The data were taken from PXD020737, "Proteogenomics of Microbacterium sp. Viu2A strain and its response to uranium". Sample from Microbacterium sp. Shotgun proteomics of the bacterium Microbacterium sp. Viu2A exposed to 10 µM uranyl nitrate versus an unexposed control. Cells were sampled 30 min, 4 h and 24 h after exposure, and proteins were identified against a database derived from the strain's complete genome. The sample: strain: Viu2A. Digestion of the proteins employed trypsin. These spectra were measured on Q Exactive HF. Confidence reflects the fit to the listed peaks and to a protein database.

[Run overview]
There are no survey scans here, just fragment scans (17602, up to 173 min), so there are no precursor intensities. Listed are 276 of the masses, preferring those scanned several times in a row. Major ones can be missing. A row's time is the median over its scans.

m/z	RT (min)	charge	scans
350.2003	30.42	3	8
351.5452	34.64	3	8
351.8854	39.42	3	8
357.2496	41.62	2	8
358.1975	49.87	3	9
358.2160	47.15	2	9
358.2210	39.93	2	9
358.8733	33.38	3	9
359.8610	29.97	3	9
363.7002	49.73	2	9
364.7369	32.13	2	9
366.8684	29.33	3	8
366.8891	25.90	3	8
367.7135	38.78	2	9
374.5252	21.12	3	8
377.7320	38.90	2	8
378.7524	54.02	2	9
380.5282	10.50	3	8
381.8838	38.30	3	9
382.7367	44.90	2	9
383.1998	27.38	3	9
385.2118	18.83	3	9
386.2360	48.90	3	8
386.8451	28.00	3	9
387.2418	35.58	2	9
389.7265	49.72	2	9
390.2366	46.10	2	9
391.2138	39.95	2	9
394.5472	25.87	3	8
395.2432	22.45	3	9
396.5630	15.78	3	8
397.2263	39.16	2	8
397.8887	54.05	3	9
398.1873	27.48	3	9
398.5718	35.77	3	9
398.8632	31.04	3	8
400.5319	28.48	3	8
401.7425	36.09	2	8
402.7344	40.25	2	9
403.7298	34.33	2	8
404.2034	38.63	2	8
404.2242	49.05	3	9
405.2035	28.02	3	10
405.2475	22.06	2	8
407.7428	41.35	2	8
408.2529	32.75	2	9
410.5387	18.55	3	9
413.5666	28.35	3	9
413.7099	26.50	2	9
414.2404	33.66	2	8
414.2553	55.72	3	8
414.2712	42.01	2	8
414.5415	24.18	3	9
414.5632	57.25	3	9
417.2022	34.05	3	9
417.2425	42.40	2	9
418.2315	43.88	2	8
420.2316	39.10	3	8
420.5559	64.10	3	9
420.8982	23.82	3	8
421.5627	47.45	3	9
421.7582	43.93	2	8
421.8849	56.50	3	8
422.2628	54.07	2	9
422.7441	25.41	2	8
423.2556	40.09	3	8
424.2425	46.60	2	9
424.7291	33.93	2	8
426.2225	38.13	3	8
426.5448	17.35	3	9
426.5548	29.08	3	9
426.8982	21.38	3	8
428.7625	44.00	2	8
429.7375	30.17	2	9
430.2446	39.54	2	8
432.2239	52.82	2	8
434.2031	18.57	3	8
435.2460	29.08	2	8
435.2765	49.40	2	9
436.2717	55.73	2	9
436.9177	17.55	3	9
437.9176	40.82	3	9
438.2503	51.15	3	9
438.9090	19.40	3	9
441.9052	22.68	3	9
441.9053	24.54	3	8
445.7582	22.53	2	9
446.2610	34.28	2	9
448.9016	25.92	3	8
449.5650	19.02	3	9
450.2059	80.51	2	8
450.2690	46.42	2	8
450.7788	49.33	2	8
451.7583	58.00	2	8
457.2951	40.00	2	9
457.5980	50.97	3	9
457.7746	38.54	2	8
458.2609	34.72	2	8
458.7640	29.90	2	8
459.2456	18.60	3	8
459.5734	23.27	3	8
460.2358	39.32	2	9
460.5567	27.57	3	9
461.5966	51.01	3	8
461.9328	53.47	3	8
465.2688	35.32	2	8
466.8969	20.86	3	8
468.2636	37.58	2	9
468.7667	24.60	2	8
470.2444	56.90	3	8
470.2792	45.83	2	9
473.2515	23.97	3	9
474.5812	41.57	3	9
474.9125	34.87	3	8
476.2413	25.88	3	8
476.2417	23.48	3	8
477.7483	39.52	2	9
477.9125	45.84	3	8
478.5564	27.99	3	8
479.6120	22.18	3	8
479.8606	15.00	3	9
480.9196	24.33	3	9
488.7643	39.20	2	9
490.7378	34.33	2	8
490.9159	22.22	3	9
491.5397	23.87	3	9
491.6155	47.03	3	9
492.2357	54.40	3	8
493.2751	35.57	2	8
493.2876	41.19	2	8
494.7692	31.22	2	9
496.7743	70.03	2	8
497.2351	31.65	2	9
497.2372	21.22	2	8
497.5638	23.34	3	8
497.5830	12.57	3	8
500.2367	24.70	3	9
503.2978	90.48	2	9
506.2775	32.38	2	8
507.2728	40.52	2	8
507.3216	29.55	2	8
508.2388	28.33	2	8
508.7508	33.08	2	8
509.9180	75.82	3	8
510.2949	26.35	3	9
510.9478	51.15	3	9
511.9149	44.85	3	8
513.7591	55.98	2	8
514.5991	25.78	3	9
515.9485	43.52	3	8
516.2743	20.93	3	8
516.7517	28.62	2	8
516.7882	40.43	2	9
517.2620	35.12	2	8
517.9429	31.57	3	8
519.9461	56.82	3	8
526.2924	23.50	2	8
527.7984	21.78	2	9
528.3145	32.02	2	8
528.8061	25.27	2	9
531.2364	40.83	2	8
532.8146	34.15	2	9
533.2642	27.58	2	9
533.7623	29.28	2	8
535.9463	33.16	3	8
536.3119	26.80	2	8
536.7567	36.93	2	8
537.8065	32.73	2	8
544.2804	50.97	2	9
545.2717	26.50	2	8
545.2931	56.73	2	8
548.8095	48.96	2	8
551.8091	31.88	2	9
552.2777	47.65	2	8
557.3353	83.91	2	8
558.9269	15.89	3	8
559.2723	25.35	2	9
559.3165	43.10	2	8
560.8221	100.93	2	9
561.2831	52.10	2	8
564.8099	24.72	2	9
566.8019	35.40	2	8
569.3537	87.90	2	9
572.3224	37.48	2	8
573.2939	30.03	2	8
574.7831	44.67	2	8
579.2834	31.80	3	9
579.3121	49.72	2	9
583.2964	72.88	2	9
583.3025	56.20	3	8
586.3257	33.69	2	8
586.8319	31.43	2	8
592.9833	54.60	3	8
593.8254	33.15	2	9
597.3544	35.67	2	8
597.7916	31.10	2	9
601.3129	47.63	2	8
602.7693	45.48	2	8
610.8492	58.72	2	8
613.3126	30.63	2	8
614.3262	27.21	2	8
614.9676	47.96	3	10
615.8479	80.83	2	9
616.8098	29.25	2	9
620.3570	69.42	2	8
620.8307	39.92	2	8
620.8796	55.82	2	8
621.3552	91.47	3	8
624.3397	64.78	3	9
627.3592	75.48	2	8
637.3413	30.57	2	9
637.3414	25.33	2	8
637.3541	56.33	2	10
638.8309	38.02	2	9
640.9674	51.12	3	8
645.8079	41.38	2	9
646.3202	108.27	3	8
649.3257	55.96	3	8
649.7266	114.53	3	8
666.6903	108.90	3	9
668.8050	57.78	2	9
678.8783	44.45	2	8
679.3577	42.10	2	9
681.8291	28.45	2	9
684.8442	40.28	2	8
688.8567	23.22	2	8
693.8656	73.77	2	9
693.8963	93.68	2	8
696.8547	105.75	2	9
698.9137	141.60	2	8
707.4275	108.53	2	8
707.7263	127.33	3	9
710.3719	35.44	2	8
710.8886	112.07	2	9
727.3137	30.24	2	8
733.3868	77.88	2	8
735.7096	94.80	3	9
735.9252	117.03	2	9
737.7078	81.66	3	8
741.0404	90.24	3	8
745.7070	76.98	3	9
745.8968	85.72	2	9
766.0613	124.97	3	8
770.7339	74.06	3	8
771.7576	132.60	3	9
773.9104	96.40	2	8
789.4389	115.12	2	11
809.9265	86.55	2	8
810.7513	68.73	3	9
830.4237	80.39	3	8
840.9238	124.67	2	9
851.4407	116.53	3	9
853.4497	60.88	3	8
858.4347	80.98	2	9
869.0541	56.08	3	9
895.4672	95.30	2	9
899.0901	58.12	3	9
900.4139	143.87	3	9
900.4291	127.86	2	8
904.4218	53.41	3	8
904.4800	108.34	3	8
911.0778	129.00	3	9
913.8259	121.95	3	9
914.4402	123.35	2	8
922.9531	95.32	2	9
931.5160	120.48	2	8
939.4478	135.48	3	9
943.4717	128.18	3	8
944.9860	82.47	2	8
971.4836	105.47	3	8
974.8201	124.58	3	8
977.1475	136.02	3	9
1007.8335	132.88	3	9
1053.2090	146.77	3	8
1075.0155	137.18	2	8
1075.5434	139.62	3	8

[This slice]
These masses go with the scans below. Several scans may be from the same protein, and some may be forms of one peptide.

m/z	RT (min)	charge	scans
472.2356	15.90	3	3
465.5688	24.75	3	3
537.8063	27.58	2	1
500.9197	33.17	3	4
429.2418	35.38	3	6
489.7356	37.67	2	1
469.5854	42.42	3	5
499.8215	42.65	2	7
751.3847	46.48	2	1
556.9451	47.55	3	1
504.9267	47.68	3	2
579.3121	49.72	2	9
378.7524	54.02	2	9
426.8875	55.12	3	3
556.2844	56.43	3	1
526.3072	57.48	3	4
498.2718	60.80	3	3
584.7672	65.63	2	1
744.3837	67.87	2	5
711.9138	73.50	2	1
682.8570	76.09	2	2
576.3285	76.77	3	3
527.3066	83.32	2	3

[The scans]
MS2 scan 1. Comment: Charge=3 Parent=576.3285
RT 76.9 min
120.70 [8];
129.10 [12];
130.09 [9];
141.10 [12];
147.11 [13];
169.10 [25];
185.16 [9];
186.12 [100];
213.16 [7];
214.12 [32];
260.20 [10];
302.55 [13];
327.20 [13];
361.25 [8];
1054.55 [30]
Match: NVLVVIERNDDVTLK
Chance of being right: 90%
Other possibilities: nothing close
Interpreted peaks:
120.70 [8] <none>;
129.10 [12] <y_1-18>;
130.09 [9] <y_1-17>;
141.10 [12] <none>;
147.11 [13] <y_1>;
169.10 [25] <none>;
185.16 [9] <VL-28 internal>;
186.12 [100] <a_2>;
213.16 [7] <VL internal>;
214.12 [32] <b_2>;
260.20 [10] <y_2>;
302.55 [13] <none>;
327.20 [13] <b_3>;
361.25 [8] <y_3>;
1054.55 [30] <none>

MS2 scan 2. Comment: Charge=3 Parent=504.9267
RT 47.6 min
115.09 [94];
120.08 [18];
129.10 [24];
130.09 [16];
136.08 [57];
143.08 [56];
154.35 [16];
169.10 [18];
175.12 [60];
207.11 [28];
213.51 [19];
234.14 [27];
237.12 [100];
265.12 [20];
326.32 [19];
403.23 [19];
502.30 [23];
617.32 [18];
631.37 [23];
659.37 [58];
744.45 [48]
Match: AAELREEPDVLDR
Chance of being right: 80%
Other possibilities: AGSLADDNPAVVLDR - 5%
More than one sequence is compatible with the scan.
Interpreted peaks for the first candidate:
115.09 [94] <a_2>;
120.08 [18] <none>;
129.10 [24] <none>;
130.09 [16] <none>;
136.08 [57] <none>;
143.08 [56] <b_2>;
154.35 [16] <none>;
169.10 [18] <none>;
175.12 [60] <y_1>;
207.11 [28] <none>;
213.51 [19] <none>;
234.14 [27] <none>;
237.12 [100] <none>;
265.12 [20] <none>;
326.32 [19] <none>;
403.23 [19] <y_3>;
502.30 [23] <y_4>;
617.32 [18] <y_5>;
631.37 [23] <none>;
659.37 [58] <none>;
744.45 [48] <none>

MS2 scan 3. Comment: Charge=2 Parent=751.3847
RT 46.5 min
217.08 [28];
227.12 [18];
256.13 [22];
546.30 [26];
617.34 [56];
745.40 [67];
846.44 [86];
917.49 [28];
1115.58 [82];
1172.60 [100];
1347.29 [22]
Match: DTLGPTATQAGSLNR
Chance of being right: 99%
Other possibilities: nothing close
Interpreted peaks:
217.08 [28] <b_2>;
227.12 [18] <none>;
256.13 [22] <GPT internal>;
546.30 [26] <y_5>;
617.34 [56] <y_6>;
745.40 [67] <y_7>;
846.44 [86] <y_8>;
917.49 [28] <y_9>;
1115.58 [82] <y_11>;
1172.60 [100] <y_12>;
1347.29 [22] <none>

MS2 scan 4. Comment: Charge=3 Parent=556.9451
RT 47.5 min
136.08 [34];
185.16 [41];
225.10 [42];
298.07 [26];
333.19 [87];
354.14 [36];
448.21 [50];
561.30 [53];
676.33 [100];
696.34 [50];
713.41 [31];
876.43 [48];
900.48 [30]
Match: SHEIAGTPTVDIN[Deamidated]GTR
Chance of being right: 99%
Other possibilities: nothing close
Interpreted peaks:
136.08 [34] <none>;
185.16 [41] <none>;
225.10 [42] <b_2>;
298.07 [26] <none>;
333.19 [87] <y_3>;
354.14 [36] <b_3>;
448.21 [50] <y_4>;
561.30 [53] <y_5>;
676.33 [100] <y_6>;
696.34 [50] <b_7>;
713.41 [31] <none>;
876.43 [48] <none>;
900.48 [30] <none>

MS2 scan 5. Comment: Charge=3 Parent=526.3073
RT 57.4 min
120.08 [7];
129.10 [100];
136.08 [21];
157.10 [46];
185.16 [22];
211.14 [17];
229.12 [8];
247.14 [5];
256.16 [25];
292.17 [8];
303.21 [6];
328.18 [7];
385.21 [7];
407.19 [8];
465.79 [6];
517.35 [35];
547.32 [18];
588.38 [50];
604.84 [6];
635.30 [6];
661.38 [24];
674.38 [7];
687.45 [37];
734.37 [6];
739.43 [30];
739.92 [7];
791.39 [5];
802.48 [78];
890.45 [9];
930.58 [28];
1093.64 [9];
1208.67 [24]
Match: VGVIDYKDVATLRK
Chance of being right: 99%
Other possibilities: nothing close
Interpreted peaks:
120.08 [7] <none>;
129.10 [100] <a_2>;
136.08 [21] <Imm-Y>;
157.10 [46] <b_2>;
185.16 [22] <none>;
211.14 [17] <none>;
229.12 [8] <ID internal>;
247.14 [5] <none>;
256.16 [25] <b_3>;
292.17 [8] <YK internal>;
303.21 [6] <y_2>;
328.18 [7] <VID internal>;
385.21 [7] <GVID internal>;
407.19 [8] <DYK internal>;
465.79 [6] <y_8^2>;
517.35 [35] <y_4>;
547.32 [18] <y_9^2>;
588.38 [50] <y_5>;
604.84 [6] <y_10^2>;
635.30 [6] <none>;
661.38 [24] <y_11^2>;
674.38 [7] <none>;
687.45 [37] <y_6>;
734.37 [6] <none>;
739.43 [30] <y_13^2>;
739.92 [7] <none>;
791.39 [5] <none>;
802.48 [78] <y_7>;
890.45 [9] <b_8>;
930.58 [28] <y_8>;
1093.64 [9] <y_9>;
1208.67 [24] <y_10>

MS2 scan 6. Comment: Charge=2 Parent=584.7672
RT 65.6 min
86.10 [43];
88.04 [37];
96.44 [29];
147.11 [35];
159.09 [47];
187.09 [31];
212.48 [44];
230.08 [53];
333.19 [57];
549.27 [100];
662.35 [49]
Match: NDNYLSEWK
Chance of being right: 99%
Other possibilities: nothing close
Interpreted peaks:
86.10 [43] <Imm-L/I>;
88.04 [37] <Imm-D>;
96.44 [29] <none>;
147.11 [35] <y_1>;
159.09 [47] <Imm-W>;
187.09 [31] <none>;
212.48 [44] <none>;
230.08 [53] <b_2>;
333.19 [57] <y_2>;
549.27 [100] <y_4>;
662.35 [49] <y_5>

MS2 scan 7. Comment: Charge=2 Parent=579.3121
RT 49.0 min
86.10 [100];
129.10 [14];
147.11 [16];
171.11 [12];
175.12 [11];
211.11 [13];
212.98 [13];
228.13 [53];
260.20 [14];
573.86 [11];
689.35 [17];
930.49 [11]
Match: LNLQDQADLK
Chance of being right: 90%
Other possibilities: nothing close
Interpreted peaks:
86.10 [100] <Imm-L/I>;
129.10 [14] <y_1-18>;
147.11 [16] <y_1>;
171.11 [12] <none>;
175.12 [11] <none>;
211.11 [13] <b_2-17>;
212.98 [13] <none>;
228.13 [53] <b_2>;
260.20 [14] <y_2>;
573.86 [11] <none>;
689.35 [17] <y_6>;
930.49 [11] <y_8>

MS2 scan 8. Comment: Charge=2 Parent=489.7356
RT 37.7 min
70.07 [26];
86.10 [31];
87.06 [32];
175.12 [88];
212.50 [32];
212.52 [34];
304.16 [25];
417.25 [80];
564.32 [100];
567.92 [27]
Match: GDNQFLER
Chance of being right: 99%
Other possibilities: nothing close
Interpreted peaks:
70.07 [26] <none>;
86.10 [31] <Imm-L/I>;
87.06 [32] <Imm-N>;
175.12 [88] <y_1>;
212.50 [32] <none>;
212.52 [34] <none>;
304.16 [25] <y_2>;
417.25 [80] <y_3>;
564.32 [100] <y_4>;
567.92 [27] <none>

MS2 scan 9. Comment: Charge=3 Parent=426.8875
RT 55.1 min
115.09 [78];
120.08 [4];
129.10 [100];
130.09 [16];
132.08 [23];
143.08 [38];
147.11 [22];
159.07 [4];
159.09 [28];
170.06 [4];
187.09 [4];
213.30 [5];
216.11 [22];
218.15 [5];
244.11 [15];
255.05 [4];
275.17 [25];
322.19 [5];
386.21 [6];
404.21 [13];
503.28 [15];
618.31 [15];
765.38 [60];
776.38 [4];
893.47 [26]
Match: AAGWKFDVEGAK
Chance of being right: 99%
Other possibilities: nothing close
Interpreted peaks:
115.09 [78] <a_2>;
120.08 [4] <Imm-F>;
129.10 [100] <y_1-18>;
130.09 [16] <y_1-17>;
132.08 [23] <none>;
143.08 [38] <b_2>;
147.11 [22] <y_1>;
159.07 [4] <none>;
159.09 [28] <Imm-W>;
170.06 [4] <none>;
187.09 [4] <none>;
213.30 [5] <none>;
216.11 [22] <GW-28 internal>;
218.15 [5] <y_2>;
244.11 [15] <GW internal>;
255.05 [4] <none>;
275.17 [25] <y_3>;
322.19 [5] <none>;
386.21 [6] <y_4-18>;
404.21 [13] <y_4>;
503.28 [15] <y_5>;
618.31 [15] <y_6>;
765.38 [60] <y_7>;
776.38 [4] <b_7>;
893.47 [26] <y_8>

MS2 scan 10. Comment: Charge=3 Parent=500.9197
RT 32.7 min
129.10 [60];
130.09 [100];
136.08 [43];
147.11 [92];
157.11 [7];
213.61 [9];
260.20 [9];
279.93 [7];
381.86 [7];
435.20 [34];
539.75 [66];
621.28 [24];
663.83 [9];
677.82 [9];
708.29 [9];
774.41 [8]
Match: RYDTGDRVDYIK
Chance of being right: 90%
Other possibilities: nothing close
Interpreted peaks:
129.10 [60] <y_1-18>;
130.09 [100] <y_1-17>;
136.08 [43] <Imm-Y>;
147.11 [92] <y_1>;
157.11 [7] <none>;
213.61 [9] <none>;
260.20 [9] <y_2>;
279.93 [7] <none>;
381.86 [7] <none>;
435.20 [34] <b_3>;
539.75 [66] <b_9^2>;
621.28 [24] <b_10^2>;
663.83 [9] <none>;
677.82 [9] <b_11^2>;
708.29 [9] <b_6>;
774.41 [8] <none>

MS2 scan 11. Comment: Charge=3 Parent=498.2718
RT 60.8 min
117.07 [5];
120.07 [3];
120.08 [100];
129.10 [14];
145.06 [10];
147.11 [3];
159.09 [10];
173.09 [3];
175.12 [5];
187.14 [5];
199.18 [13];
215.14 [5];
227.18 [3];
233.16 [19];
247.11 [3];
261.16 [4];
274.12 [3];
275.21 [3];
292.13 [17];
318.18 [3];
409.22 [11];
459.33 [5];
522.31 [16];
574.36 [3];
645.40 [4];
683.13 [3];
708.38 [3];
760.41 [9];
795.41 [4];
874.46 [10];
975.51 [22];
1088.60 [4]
Match: SGFILTNDADLAKK
Chance of being right: 99%
Other possibilities: nothing close
Interpreted peaks:
117.07 [5] <a_2>;
120.07 [3] <none>;
120.08 [100] <Imm-F>;
129.10 [14] <y_1-18>;
145.06 [10] <b_2>;
147.11 [3] <y_1>;
159.09 [10] <none>;
173.09 [3] <none>;
175.12 [5] <none>;
187.14 [5] <LT-28 internal>;
199.18 [13] <IL-28 internal>;
215.14 [5] <LT internal>;
227.18 [3] <IL internal>;
233.16 [19] <FI-28 internal>;
247.11 [3] <none>;
261.16 [4] <FI internal>;
274.12 [3] <b_3-18>;
275.21 [3] <y_2>;
292.13 [17] <b_3>;
318.18 [3] <GFI internal>;
409.22 [11] <none>;
459.33 [5] <y_4>;
522.31 [16] <none>;
574.36 [3] <y_5>;
645.40 [4] <y_6>;
683.13 [3] <none>;
708.38 [3] <none>;
760.41 [9] <y_7>;
795.41 [4] <none>;
874.46 [10] <y_8>;
975.51 [22] <y_9>;
1088.60 [4] <y_10>

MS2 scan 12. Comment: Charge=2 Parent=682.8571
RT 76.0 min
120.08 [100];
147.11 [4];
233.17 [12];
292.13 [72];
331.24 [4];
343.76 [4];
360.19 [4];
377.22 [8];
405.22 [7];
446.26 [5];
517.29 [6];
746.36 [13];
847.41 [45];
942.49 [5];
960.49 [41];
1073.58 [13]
Against scan 11, this peptide measures about 128.09 Da lighter. Recurring here: that scan's b_3 and y_1. Moved by the same mass: that scan's y_4 to 331.24 (y_3 here), y_5 to 446.26 (y_4 here), y_6 to 517.29 (y_5 here), y_8 to 746.36 (y_7 here), y_9 to 847.41 (y_8 here).
Match: SGFILTNDADLAK
Chance of being right: 99%
Other possibilities: nothing close
Interpreted peaks:
120.08 [100] <Imm-F>;
147.11 [4] <y_1>;
233.17 [12] <none>;
292.13 [72] <b_3>;
331.24 [4] <y_3>;
343.76 [4] <none>;
360.19 [4] <none>;
377.22 [8] <a_4>;
405.22 [7] <b_4>;
446.26 [5] <y_4>;
517.29 [6] <y_5>;
746.36 [13] <y_7>;
847.41 [45] <y_8>;
942.49 [5] <y_9-18>;
960.49 [41] <y_9>;
1073.58 [13] <y_10>

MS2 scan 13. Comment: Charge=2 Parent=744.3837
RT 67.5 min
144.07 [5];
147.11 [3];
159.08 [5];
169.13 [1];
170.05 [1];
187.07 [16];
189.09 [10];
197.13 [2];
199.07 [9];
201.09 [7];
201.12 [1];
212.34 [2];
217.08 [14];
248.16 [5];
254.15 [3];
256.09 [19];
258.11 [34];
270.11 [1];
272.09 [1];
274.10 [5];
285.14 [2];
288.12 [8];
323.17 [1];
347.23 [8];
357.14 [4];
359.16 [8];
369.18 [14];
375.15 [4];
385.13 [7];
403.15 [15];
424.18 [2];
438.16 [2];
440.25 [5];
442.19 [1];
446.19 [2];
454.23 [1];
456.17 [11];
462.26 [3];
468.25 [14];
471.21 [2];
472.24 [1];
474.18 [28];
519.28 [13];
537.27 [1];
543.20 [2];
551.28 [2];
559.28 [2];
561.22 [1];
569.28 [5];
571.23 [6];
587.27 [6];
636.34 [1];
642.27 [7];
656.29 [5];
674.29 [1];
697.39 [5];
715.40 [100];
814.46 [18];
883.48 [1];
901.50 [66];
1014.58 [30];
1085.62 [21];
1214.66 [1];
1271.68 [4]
Match: DTGEAISVPVGDVTK
Chance of being right: 99%
Other possibilities: nothing close
Interpreted peaks:
144.07 [5] <none>;
147.11 [3] <y_1>;
159.08 [5] <TG internal>;
169.13 [1] <VP-28 internal>;
170.05 [1] <none>;
187.07 [16] <GE internal>;
189.09 [10] <a_2>;
197.13 [2] <VP internal>;
199.07 [9] <b_2-18>;
201.09 [7] <EA internal>;
201.12 [1] <IS internal>;
212.34 [2] <none>;
217.08 [14] <b_2>;
248.16 [5] <y_2>;
254.15 [3] <PVG internal>;
256.09 [19] <b_3-18>;
258.11 [34] <GEA internal>;
270.11 [1] <TGE-18 internal>;
272.09 [1] <none>;
274.10 [5] <b_3>;
285.14 [2] <none>;
288.12 [8] <TGE internal>;
323.17 [1] <none>;
347.23 [8] <y_3>;
357.14 [4] <none>;
359.16 [8] <TGEA internal>;
369.18 [14] <PVGD internal>;
375.15 [4] <a_4>;
385.13 [7] <none>;
403.15 [15] <b_4>;
424.18 [2] <none>;
438.16 [2] <none>;
440.25 [5] <none>;
442.19 [1] <none>;
446.19 [2] <none>;
454.23 [1] <none>;
456.17 [11] <b_5-18>;
462.26 [3] <y_4>;
468.25 [14] <PVGDV internal>;
471.21 [2] <none>;
472.24 [1] <none>;
474.18 [28] <b_5>;
519.28 [13] <y_5>;
537.27 [1] <none>;
543.20 [2] <none>;
551.28 [2] <none>;
559.28 [2] <a_6>;
561.22 [1] <none>;
569.28 [5] <none>;
571.23 [6] <none>;
587.27 [6] <b_6>;
636.34 [1] <y_13^2>;
642.27 [7] <none>;
656.29 [5] <b_7-18>;
674.29 [1] <b_7>;
697.39 [5] <y_7-18>;
715.40 [100] <y_7>;
814.46 [18] <y_8>;
883.48 [1] <none>;
901.50 [66] <y_9>;
1014.58 [30] <y_10>;
1085.62 [21] <y_11>;
1214.66 [1] <y_12>;
1271.68 [4] <y_13>

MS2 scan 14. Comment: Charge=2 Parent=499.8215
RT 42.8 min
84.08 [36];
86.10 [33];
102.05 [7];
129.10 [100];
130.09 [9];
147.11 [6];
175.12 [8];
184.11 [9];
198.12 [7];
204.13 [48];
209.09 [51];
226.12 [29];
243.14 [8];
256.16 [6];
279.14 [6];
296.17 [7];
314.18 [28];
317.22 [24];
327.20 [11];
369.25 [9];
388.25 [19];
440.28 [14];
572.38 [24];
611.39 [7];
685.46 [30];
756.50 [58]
Match: NKALAIALGK
Chance of being right: 99%
Other possibilities: nothing close
Interpreted peaks:
84.08 [36] <Imm-K-17>;
86.10 [33] <Imm-L/I>;
102.05 [7] <none>;
129.10 [100] <y_1-18>;
130.09 [9] <y_1-17>;
147.11 [6] <y_1>;
175.12 [8] <none>;
184.11 [9] <none>;
198.12 [7] <none>;
204.13 [48] <y_2>;
209.09 [51] <none>;
226.12 [29] <b_2-17>;
243.14 [8] <b_2>;
256.16 [6] <ALA internal>;
279.14 [6] <none>;
296.17 [7] <b_3-18>;
314.18 [28] <b_3>;
317.22 [24] <y_3>;
327.20 [11] <none>;
369.25 [9] <ALAI internal>;
388.25 [19] <y_4>;
440.28 [14] <none>;
572.38 [24] <y_6>;
611.39 [7] <b_6>;
685.46 [30] <y_7>;
756.50 [58] <y_8>

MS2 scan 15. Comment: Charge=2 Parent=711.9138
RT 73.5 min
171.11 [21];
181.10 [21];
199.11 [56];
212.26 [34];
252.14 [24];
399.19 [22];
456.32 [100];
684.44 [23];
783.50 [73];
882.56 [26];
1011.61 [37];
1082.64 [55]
Match: AAPTAEVVVEPLVK
Chance of being right: 90%
Other possibilities: nothing close
Interpreted peaks:
171.11 [21] <PT-28 internal>;
181.10 [21] <PT-18 internal>;
199.11 [56] <PT internal>;
212.26 [34] <none>;
252.14 [24] <none>;
399.19 [22] <PTAE internal>;
456.32 [100] <y_4>;
684.44 [23] <y_6>;
783.50 [73] <y_7>;
882.56 [26] <y_8>;
1011.61 [37] <y_9>;
1082.64 [55] <y_10>

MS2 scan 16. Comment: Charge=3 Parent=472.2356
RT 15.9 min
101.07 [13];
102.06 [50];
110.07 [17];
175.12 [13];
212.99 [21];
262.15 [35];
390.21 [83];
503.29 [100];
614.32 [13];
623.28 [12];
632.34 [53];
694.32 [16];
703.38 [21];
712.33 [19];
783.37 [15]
Match: VTHSESAAELQSR
Chance of being right: 99%
Other possibilities: nothing close
Interpreted peaks:
101.07 [13] <Imm-Q>;
102.06 [50] <Imm-E>;
110.07 [17] <Imm-H>;
175.12 [13] <y_1>;
212.99 [21] <none>;
262.15 [35] <y_2>;
390.21 [83] <y_3>;
503.29 [100] <y_4>;
614.32 [13] <y_5-18>;
623.28 [12] <b_6-18>;
632.34 [53] <y_5>;
694.32 [16] <b_7-18>;
703.38 [21] <y_6>;
712.33 [19] <b_7>;
783.37 [15] <b_8>

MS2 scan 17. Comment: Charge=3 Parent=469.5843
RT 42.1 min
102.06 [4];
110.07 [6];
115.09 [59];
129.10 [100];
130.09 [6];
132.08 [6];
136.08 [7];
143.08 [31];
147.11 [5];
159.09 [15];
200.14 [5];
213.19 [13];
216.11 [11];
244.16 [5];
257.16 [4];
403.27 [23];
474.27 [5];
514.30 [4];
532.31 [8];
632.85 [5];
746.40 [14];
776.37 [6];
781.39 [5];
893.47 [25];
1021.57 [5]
Compared with scan 9, this peptide measures about 128.09 Da heavier. Shared peaks include that scan's b_2, b_7 and y_1. Moved by the same mass: that scan's y_3 to 403.27 (y_4 here), y_4 to 532.31 (y_5 here), y_6 to 746.40 (y_7 here), y_7 to 893.47 (y_8 here), y_8 to 1021.57 (y_9 here).
Match: AAGWKFDVEGAKK
Chance of being right: 99%
Other possibilities: nothing close
Interpreted peaks:
102.06 [4] <Imm-E>;
110.07 [6] <none>;
115.09 [59] <a_2>;
129.10 [100] <y_1-18>;
130.09 [6] <y_1-17>;
132.08 [6] <none>;
136.08 [7] <none>;
143.08 [31] <b_2>;
147.11 [5] <y_1>;
159.09 [15] <Imm-W>;
200.14 [5] <AK internal>;
213.19 [13] <none>;
216.11 [11] <none>;
244.16 [5] <none>;
257.16 [4] <GAK internal>;
403.27 [23] <y_4>;
474.27 [5] <none>;
514.30 [4] <y_5-18>;
532.31 [8] <y_5>;
632.85 [5] <y_11^2>;
746.40 [14] <y_7>;
776.37 [6] <b_7>;
781.39 [5] <none>;
893.47 [25] <y_8>;
1021.57 [5] <y_9>

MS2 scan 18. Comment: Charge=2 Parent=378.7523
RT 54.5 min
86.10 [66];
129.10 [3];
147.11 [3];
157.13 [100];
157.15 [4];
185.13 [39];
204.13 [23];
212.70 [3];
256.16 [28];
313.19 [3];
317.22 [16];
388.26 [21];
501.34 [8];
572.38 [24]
Relative to scan 14, the neutral mass is about 242.14 Da lighter. The peaks in common include scan 14's y_1, y_2, y_3, y_4 and y_6.
Match: ALAIALGK
Chance of being right: 99%
Other possibilities: nothing close
Interpreted peaks:
86.10 [66] <Imm-L/I>;
129.10 [3] <y_1-18>;
147.11 [3] <y_1>;
157.13 [100] <a_2>;
157.15 [4] <none>;
185.13 [39] <b_2>;
204.13 [23] <y_2>;
212.70 [3] <none>;
256.16 [28] <b_3>;
313.19 [3] <none>;
317.22 [16] <y_3>;
388.26 [21] <y_4>;
501.34 [8] <y_5>;
572.38 [24] <y_6>

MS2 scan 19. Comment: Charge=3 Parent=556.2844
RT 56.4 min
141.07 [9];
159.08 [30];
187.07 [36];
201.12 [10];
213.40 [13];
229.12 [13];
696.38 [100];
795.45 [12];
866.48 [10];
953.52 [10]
Match: GEVELDASAVPLHSSR
Chance of being right: 90%
Other possibilities: nothing close
Interpreted peaks:
141.07 [9] <none>;
159.08 [30] <a_2>;
187.07 [36] <b_2>;
201.12 [10] <EV-28 internal>;
213.40 [13] <none>;
229.12 [13] <EV internal>;
696.38 [100] <y_6>;
795.45 [12] <y_7>;
866.48 [10] <y_8>;
953.52 [10] <y_9>

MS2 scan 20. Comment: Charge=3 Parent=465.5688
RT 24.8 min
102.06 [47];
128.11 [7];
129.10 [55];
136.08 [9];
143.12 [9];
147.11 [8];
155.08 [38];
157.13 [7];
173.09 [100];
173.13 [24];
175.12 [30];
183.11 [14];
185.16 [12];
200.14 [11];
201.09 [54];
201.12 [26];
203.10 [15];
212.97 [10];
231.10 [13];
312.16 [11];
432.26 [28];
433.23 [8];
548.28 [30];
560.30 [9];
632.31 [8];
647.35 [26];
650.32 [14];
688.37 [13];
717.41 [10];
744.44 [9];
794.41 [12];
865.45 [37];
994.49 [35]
Match: AEVTEASEKQFR
Chance of being right: 99%
Other possibilities: nothing close
Interpreted peaks:
102.06 [47] <Imm-E>;
128.11 [7] <none>;
129.10 [55] <none>;
136.08 [9] <none>;
143.12 [9] <none>;
147.11 [8] <none>;
155.08 [38] <none>;
157.13 [7] <none>;
173.09 [100] <a_2>;
173.13 [24] <VT-28 internal>;
175.12 [30] <y_1>;
183.11 [14] <VT-18 internal>;
185.16 [12] <none>;
200.14 [11] <none>;
201.09 [54] <b_2>;
201.12 [26] <VT internal>;
203.10 [15] <TE-28 internal>;
212.97 [10] <none>;
231.10 [13] <TE internal>;
312.16 [11] <none>;
432.26 [28] <none>;
433.23 [8] <y_7^2>;
548.28 [30] <y_9^2>;
560.30 [9] <none>;
632.31 [8] <none>;
647.35 [26] <none>;
650.32 [14] <none>;
688.37 [13] <none>;
717.41 [10] <none>;
744.44 [9] <none>;
794.41 [12] <y_6>;
865.45 [37] <y_7>;
994.49 [35] <y_8>

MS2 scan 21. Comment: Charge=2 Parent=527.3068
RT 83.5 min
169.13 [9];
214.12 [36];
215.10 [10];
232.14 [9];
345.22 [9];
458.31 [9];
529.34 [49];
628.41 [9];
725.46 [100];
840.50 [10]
Match: GGVDPVALLGR
Chance of being right: 99%
Other possibilities: nothing close
Interpreted peaks:
169.13 [9] <none>;
214.12 [36] <b_3>;
215.10 [10] <VD internal>;
232.14 [9] <y_2>;
345.22 [9] <y_3>;
458.31 [9] <y_4>;
529.34 [49] <y_5>;
628.41 [9] <y_6>;
725.46 [100] <y_7>;
840.50 [10] <y_8>

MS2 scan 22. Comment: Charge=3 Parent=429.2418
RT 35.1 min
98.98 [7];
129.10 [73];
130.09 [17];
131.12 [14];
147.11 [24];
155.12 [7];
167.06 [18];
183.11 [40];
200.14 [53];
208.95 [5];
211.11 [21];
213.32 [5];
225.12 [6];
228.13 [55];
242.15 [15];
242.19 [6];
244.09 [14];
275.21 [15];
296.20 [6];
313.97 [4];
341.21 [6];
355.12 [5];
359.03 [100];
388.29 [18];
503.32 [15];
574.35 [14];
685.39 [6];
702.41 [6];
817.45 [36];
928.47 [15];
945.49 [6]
Against scan 7, the neutral mass is about 128.09 Da heavier. Recurring here: that scan's b_2 and y_1. Moved by the same mass: scan 7's y_2 to 388.29 (y_3 here), y_6 to 817.45 (y_7 here).
Match: LNLQDQADLKK
Chance of being right: 99%
Other possibilities: nothing close
Interpreted peaks:
98.98 [7] <none>;
129.10 [73] <y_1-18>;
130.09 [17] <y_1-17>;
131.12 [14] <none>;
147.11 [24] <y_1>;
155.12 [7] <none>;
167.06 [18] <none>;
183.11 [40] <none>;
200.14 [53] <a_2>;
208.95 [5] <none>;
211.11 [21] <b_2-17>;
213.32 [5] <none>;
225.12 [6] <none>;
228.13 [55] <b_2>;
242.15 [15] <LQ internal>;
242.19 [6] <LK internal>;
244.09 [14] <QD internal>;
275.21 [15] <y_2>;
296.20 [6] <none>;
313.97 [4] <none>;
341.21 [6] <b_3>;
355.12 [5] <none>;
359.03 [100] <none>;
388.29 [18] <y_3>;
503.32 [15] <y_4>;
574.35 [14] <y_5>;
685.39 [6] <y_6-17>;
702.41 [6] <y_6>;
817.45 [36] <y_7>;
928.47 [15] <y_8-17>;
945.49 [6] <y_8>

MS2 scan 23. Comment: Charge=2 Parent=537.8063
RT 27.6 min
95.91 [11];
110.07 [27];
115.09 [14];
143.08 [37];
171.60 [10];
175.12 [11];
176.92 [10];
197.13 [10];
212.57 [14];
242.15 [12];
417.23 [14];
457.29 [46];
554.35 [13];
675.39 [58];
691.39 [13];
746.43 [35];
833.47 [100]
Match: AAVSAAFPGKR
Chance of being right: 99%
Other possibilities: nothing close
Interpreted peaks:
95.91 [11] <none>;
110.07 [27] <none>;
115.09 [14] <a_2>;
143.08 [37] <b_2>;
171.60 [10] <none>;
175.12 [11] <y_1>;
176.92 [10] <none>;
197.13 [10] <none>;
212.57 [14] <none>;
242.15 [12] <b_3>;
417.23 [14] <y_8^2>;
457.29 [46] <y_4>;
554.35 [13] <none>;
675.39 [58] <y_6>;
691.39 [13] <none>;
746.43 [35] <y_7>;
833.47 [100] <y_8>

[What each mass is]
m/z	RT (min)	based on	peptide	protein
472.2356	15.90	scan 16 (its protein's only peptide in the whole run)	VTHSESAAELQSR	purU (rests on one peptide)
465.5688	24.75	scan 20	AEVTEASEKQFR	tig
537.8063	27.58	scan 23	AAVSAAFPGKR	Xaa-Pro aminopeptidase (A0AAD3ZZT5)
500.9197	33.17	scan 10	RYDTGDRVDYIK	galU
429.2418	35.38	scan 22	LNLQDQADLKK	DsbA family protein (A0ACD4B497)
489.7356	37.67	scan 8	GDNQFLER	rpsE
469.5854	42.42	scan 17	AAGWKFDVEGAKK	ABC transporter family substrate-binding protein (A0AAD4A024)
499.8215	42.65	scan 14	NKALAIALGK	tig
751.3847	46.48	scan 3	DTLGPTATQAGSLNR	alaS
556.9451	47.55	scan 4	SHEIAGTPTVDIN[Deamidated]GTR	DsbA family protein (A0ACD4B497)
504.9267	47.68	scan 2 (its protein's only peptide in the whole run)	AAELREEPDVLDR (uncertain)	nudC, if the peptide is right (rests on one peptide)
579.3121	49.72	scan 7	LNLQDQADLK	DsbA family protein (A0ACD4B497)
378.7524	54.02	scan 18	ALAIALGK	tig
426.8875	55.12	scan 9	AAGWKFDVEGAK	ABC transporter family substrate-binding protein (A0AAD4A024)
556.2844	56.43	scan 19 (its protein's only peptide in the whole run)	GEVELDASAVPLHSSR	2-oxoisovalerate dehydrogenase subunit beta (A0A4Y4B4M5) (rests on one peptide)
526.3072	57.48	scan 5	VGVIDYKDVATLRK	rpsR
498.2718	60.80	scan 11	SGFILTNDADLAKK	Serine hydroxymethyltransferase (A0ACD4B882)
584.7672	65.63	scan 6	NDNYLSEWK	ABC transporter family substrate-binding protein (A0AAD4A024)
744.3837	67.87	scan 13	DTGEAISVPVGDVTK	atpD
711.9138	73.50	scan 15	AAPTAEVVVEPLVK	ATP-binding cassette domain-containing protein (A0AAJ5VDD9)
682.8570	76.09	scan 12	SGFILTNDADLAK	Serine hydroxymethyltransferase (A0ACD4B882)
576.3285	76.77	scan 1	NVLVVIERNDDVTLK	rplD
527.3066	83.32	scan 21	GGVDPVALLGR	Sugar phosphate isomerase/epimerase (A0AAJ5SKD1)

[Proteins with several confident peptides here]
- Scans 4, 7 and 22: 3 peptides of DsbA family protein (NMQ05_14485, A0ACD4B497, Microbacterium maritypicum). These scans cover residues 190-216 of its 222 residues.
- Scans 6, 9 and 17: 3 peptides of ABC transporter family substrate-binding protein (F6W70_09620, A0AAD4A024, Microbacterium maritypicum). These scans cover residues 106-114 and 371-383 of its 569 residues.
- Scans 11 and 12: 2 peptides of Serine hydroxymethyltransferase (NMQ05_05625, A0ACD4B882, Microbacterium maritypicum). These scans cover residues 239-252 of its 424 residues.
- Scans 14, 18 and 20: 3 peptides of Trigger factor (tig, A0AAD3X5Z6, Microbacterium maritypicum). These scans cover residues 327-338 and 397-406 of its 489 residues.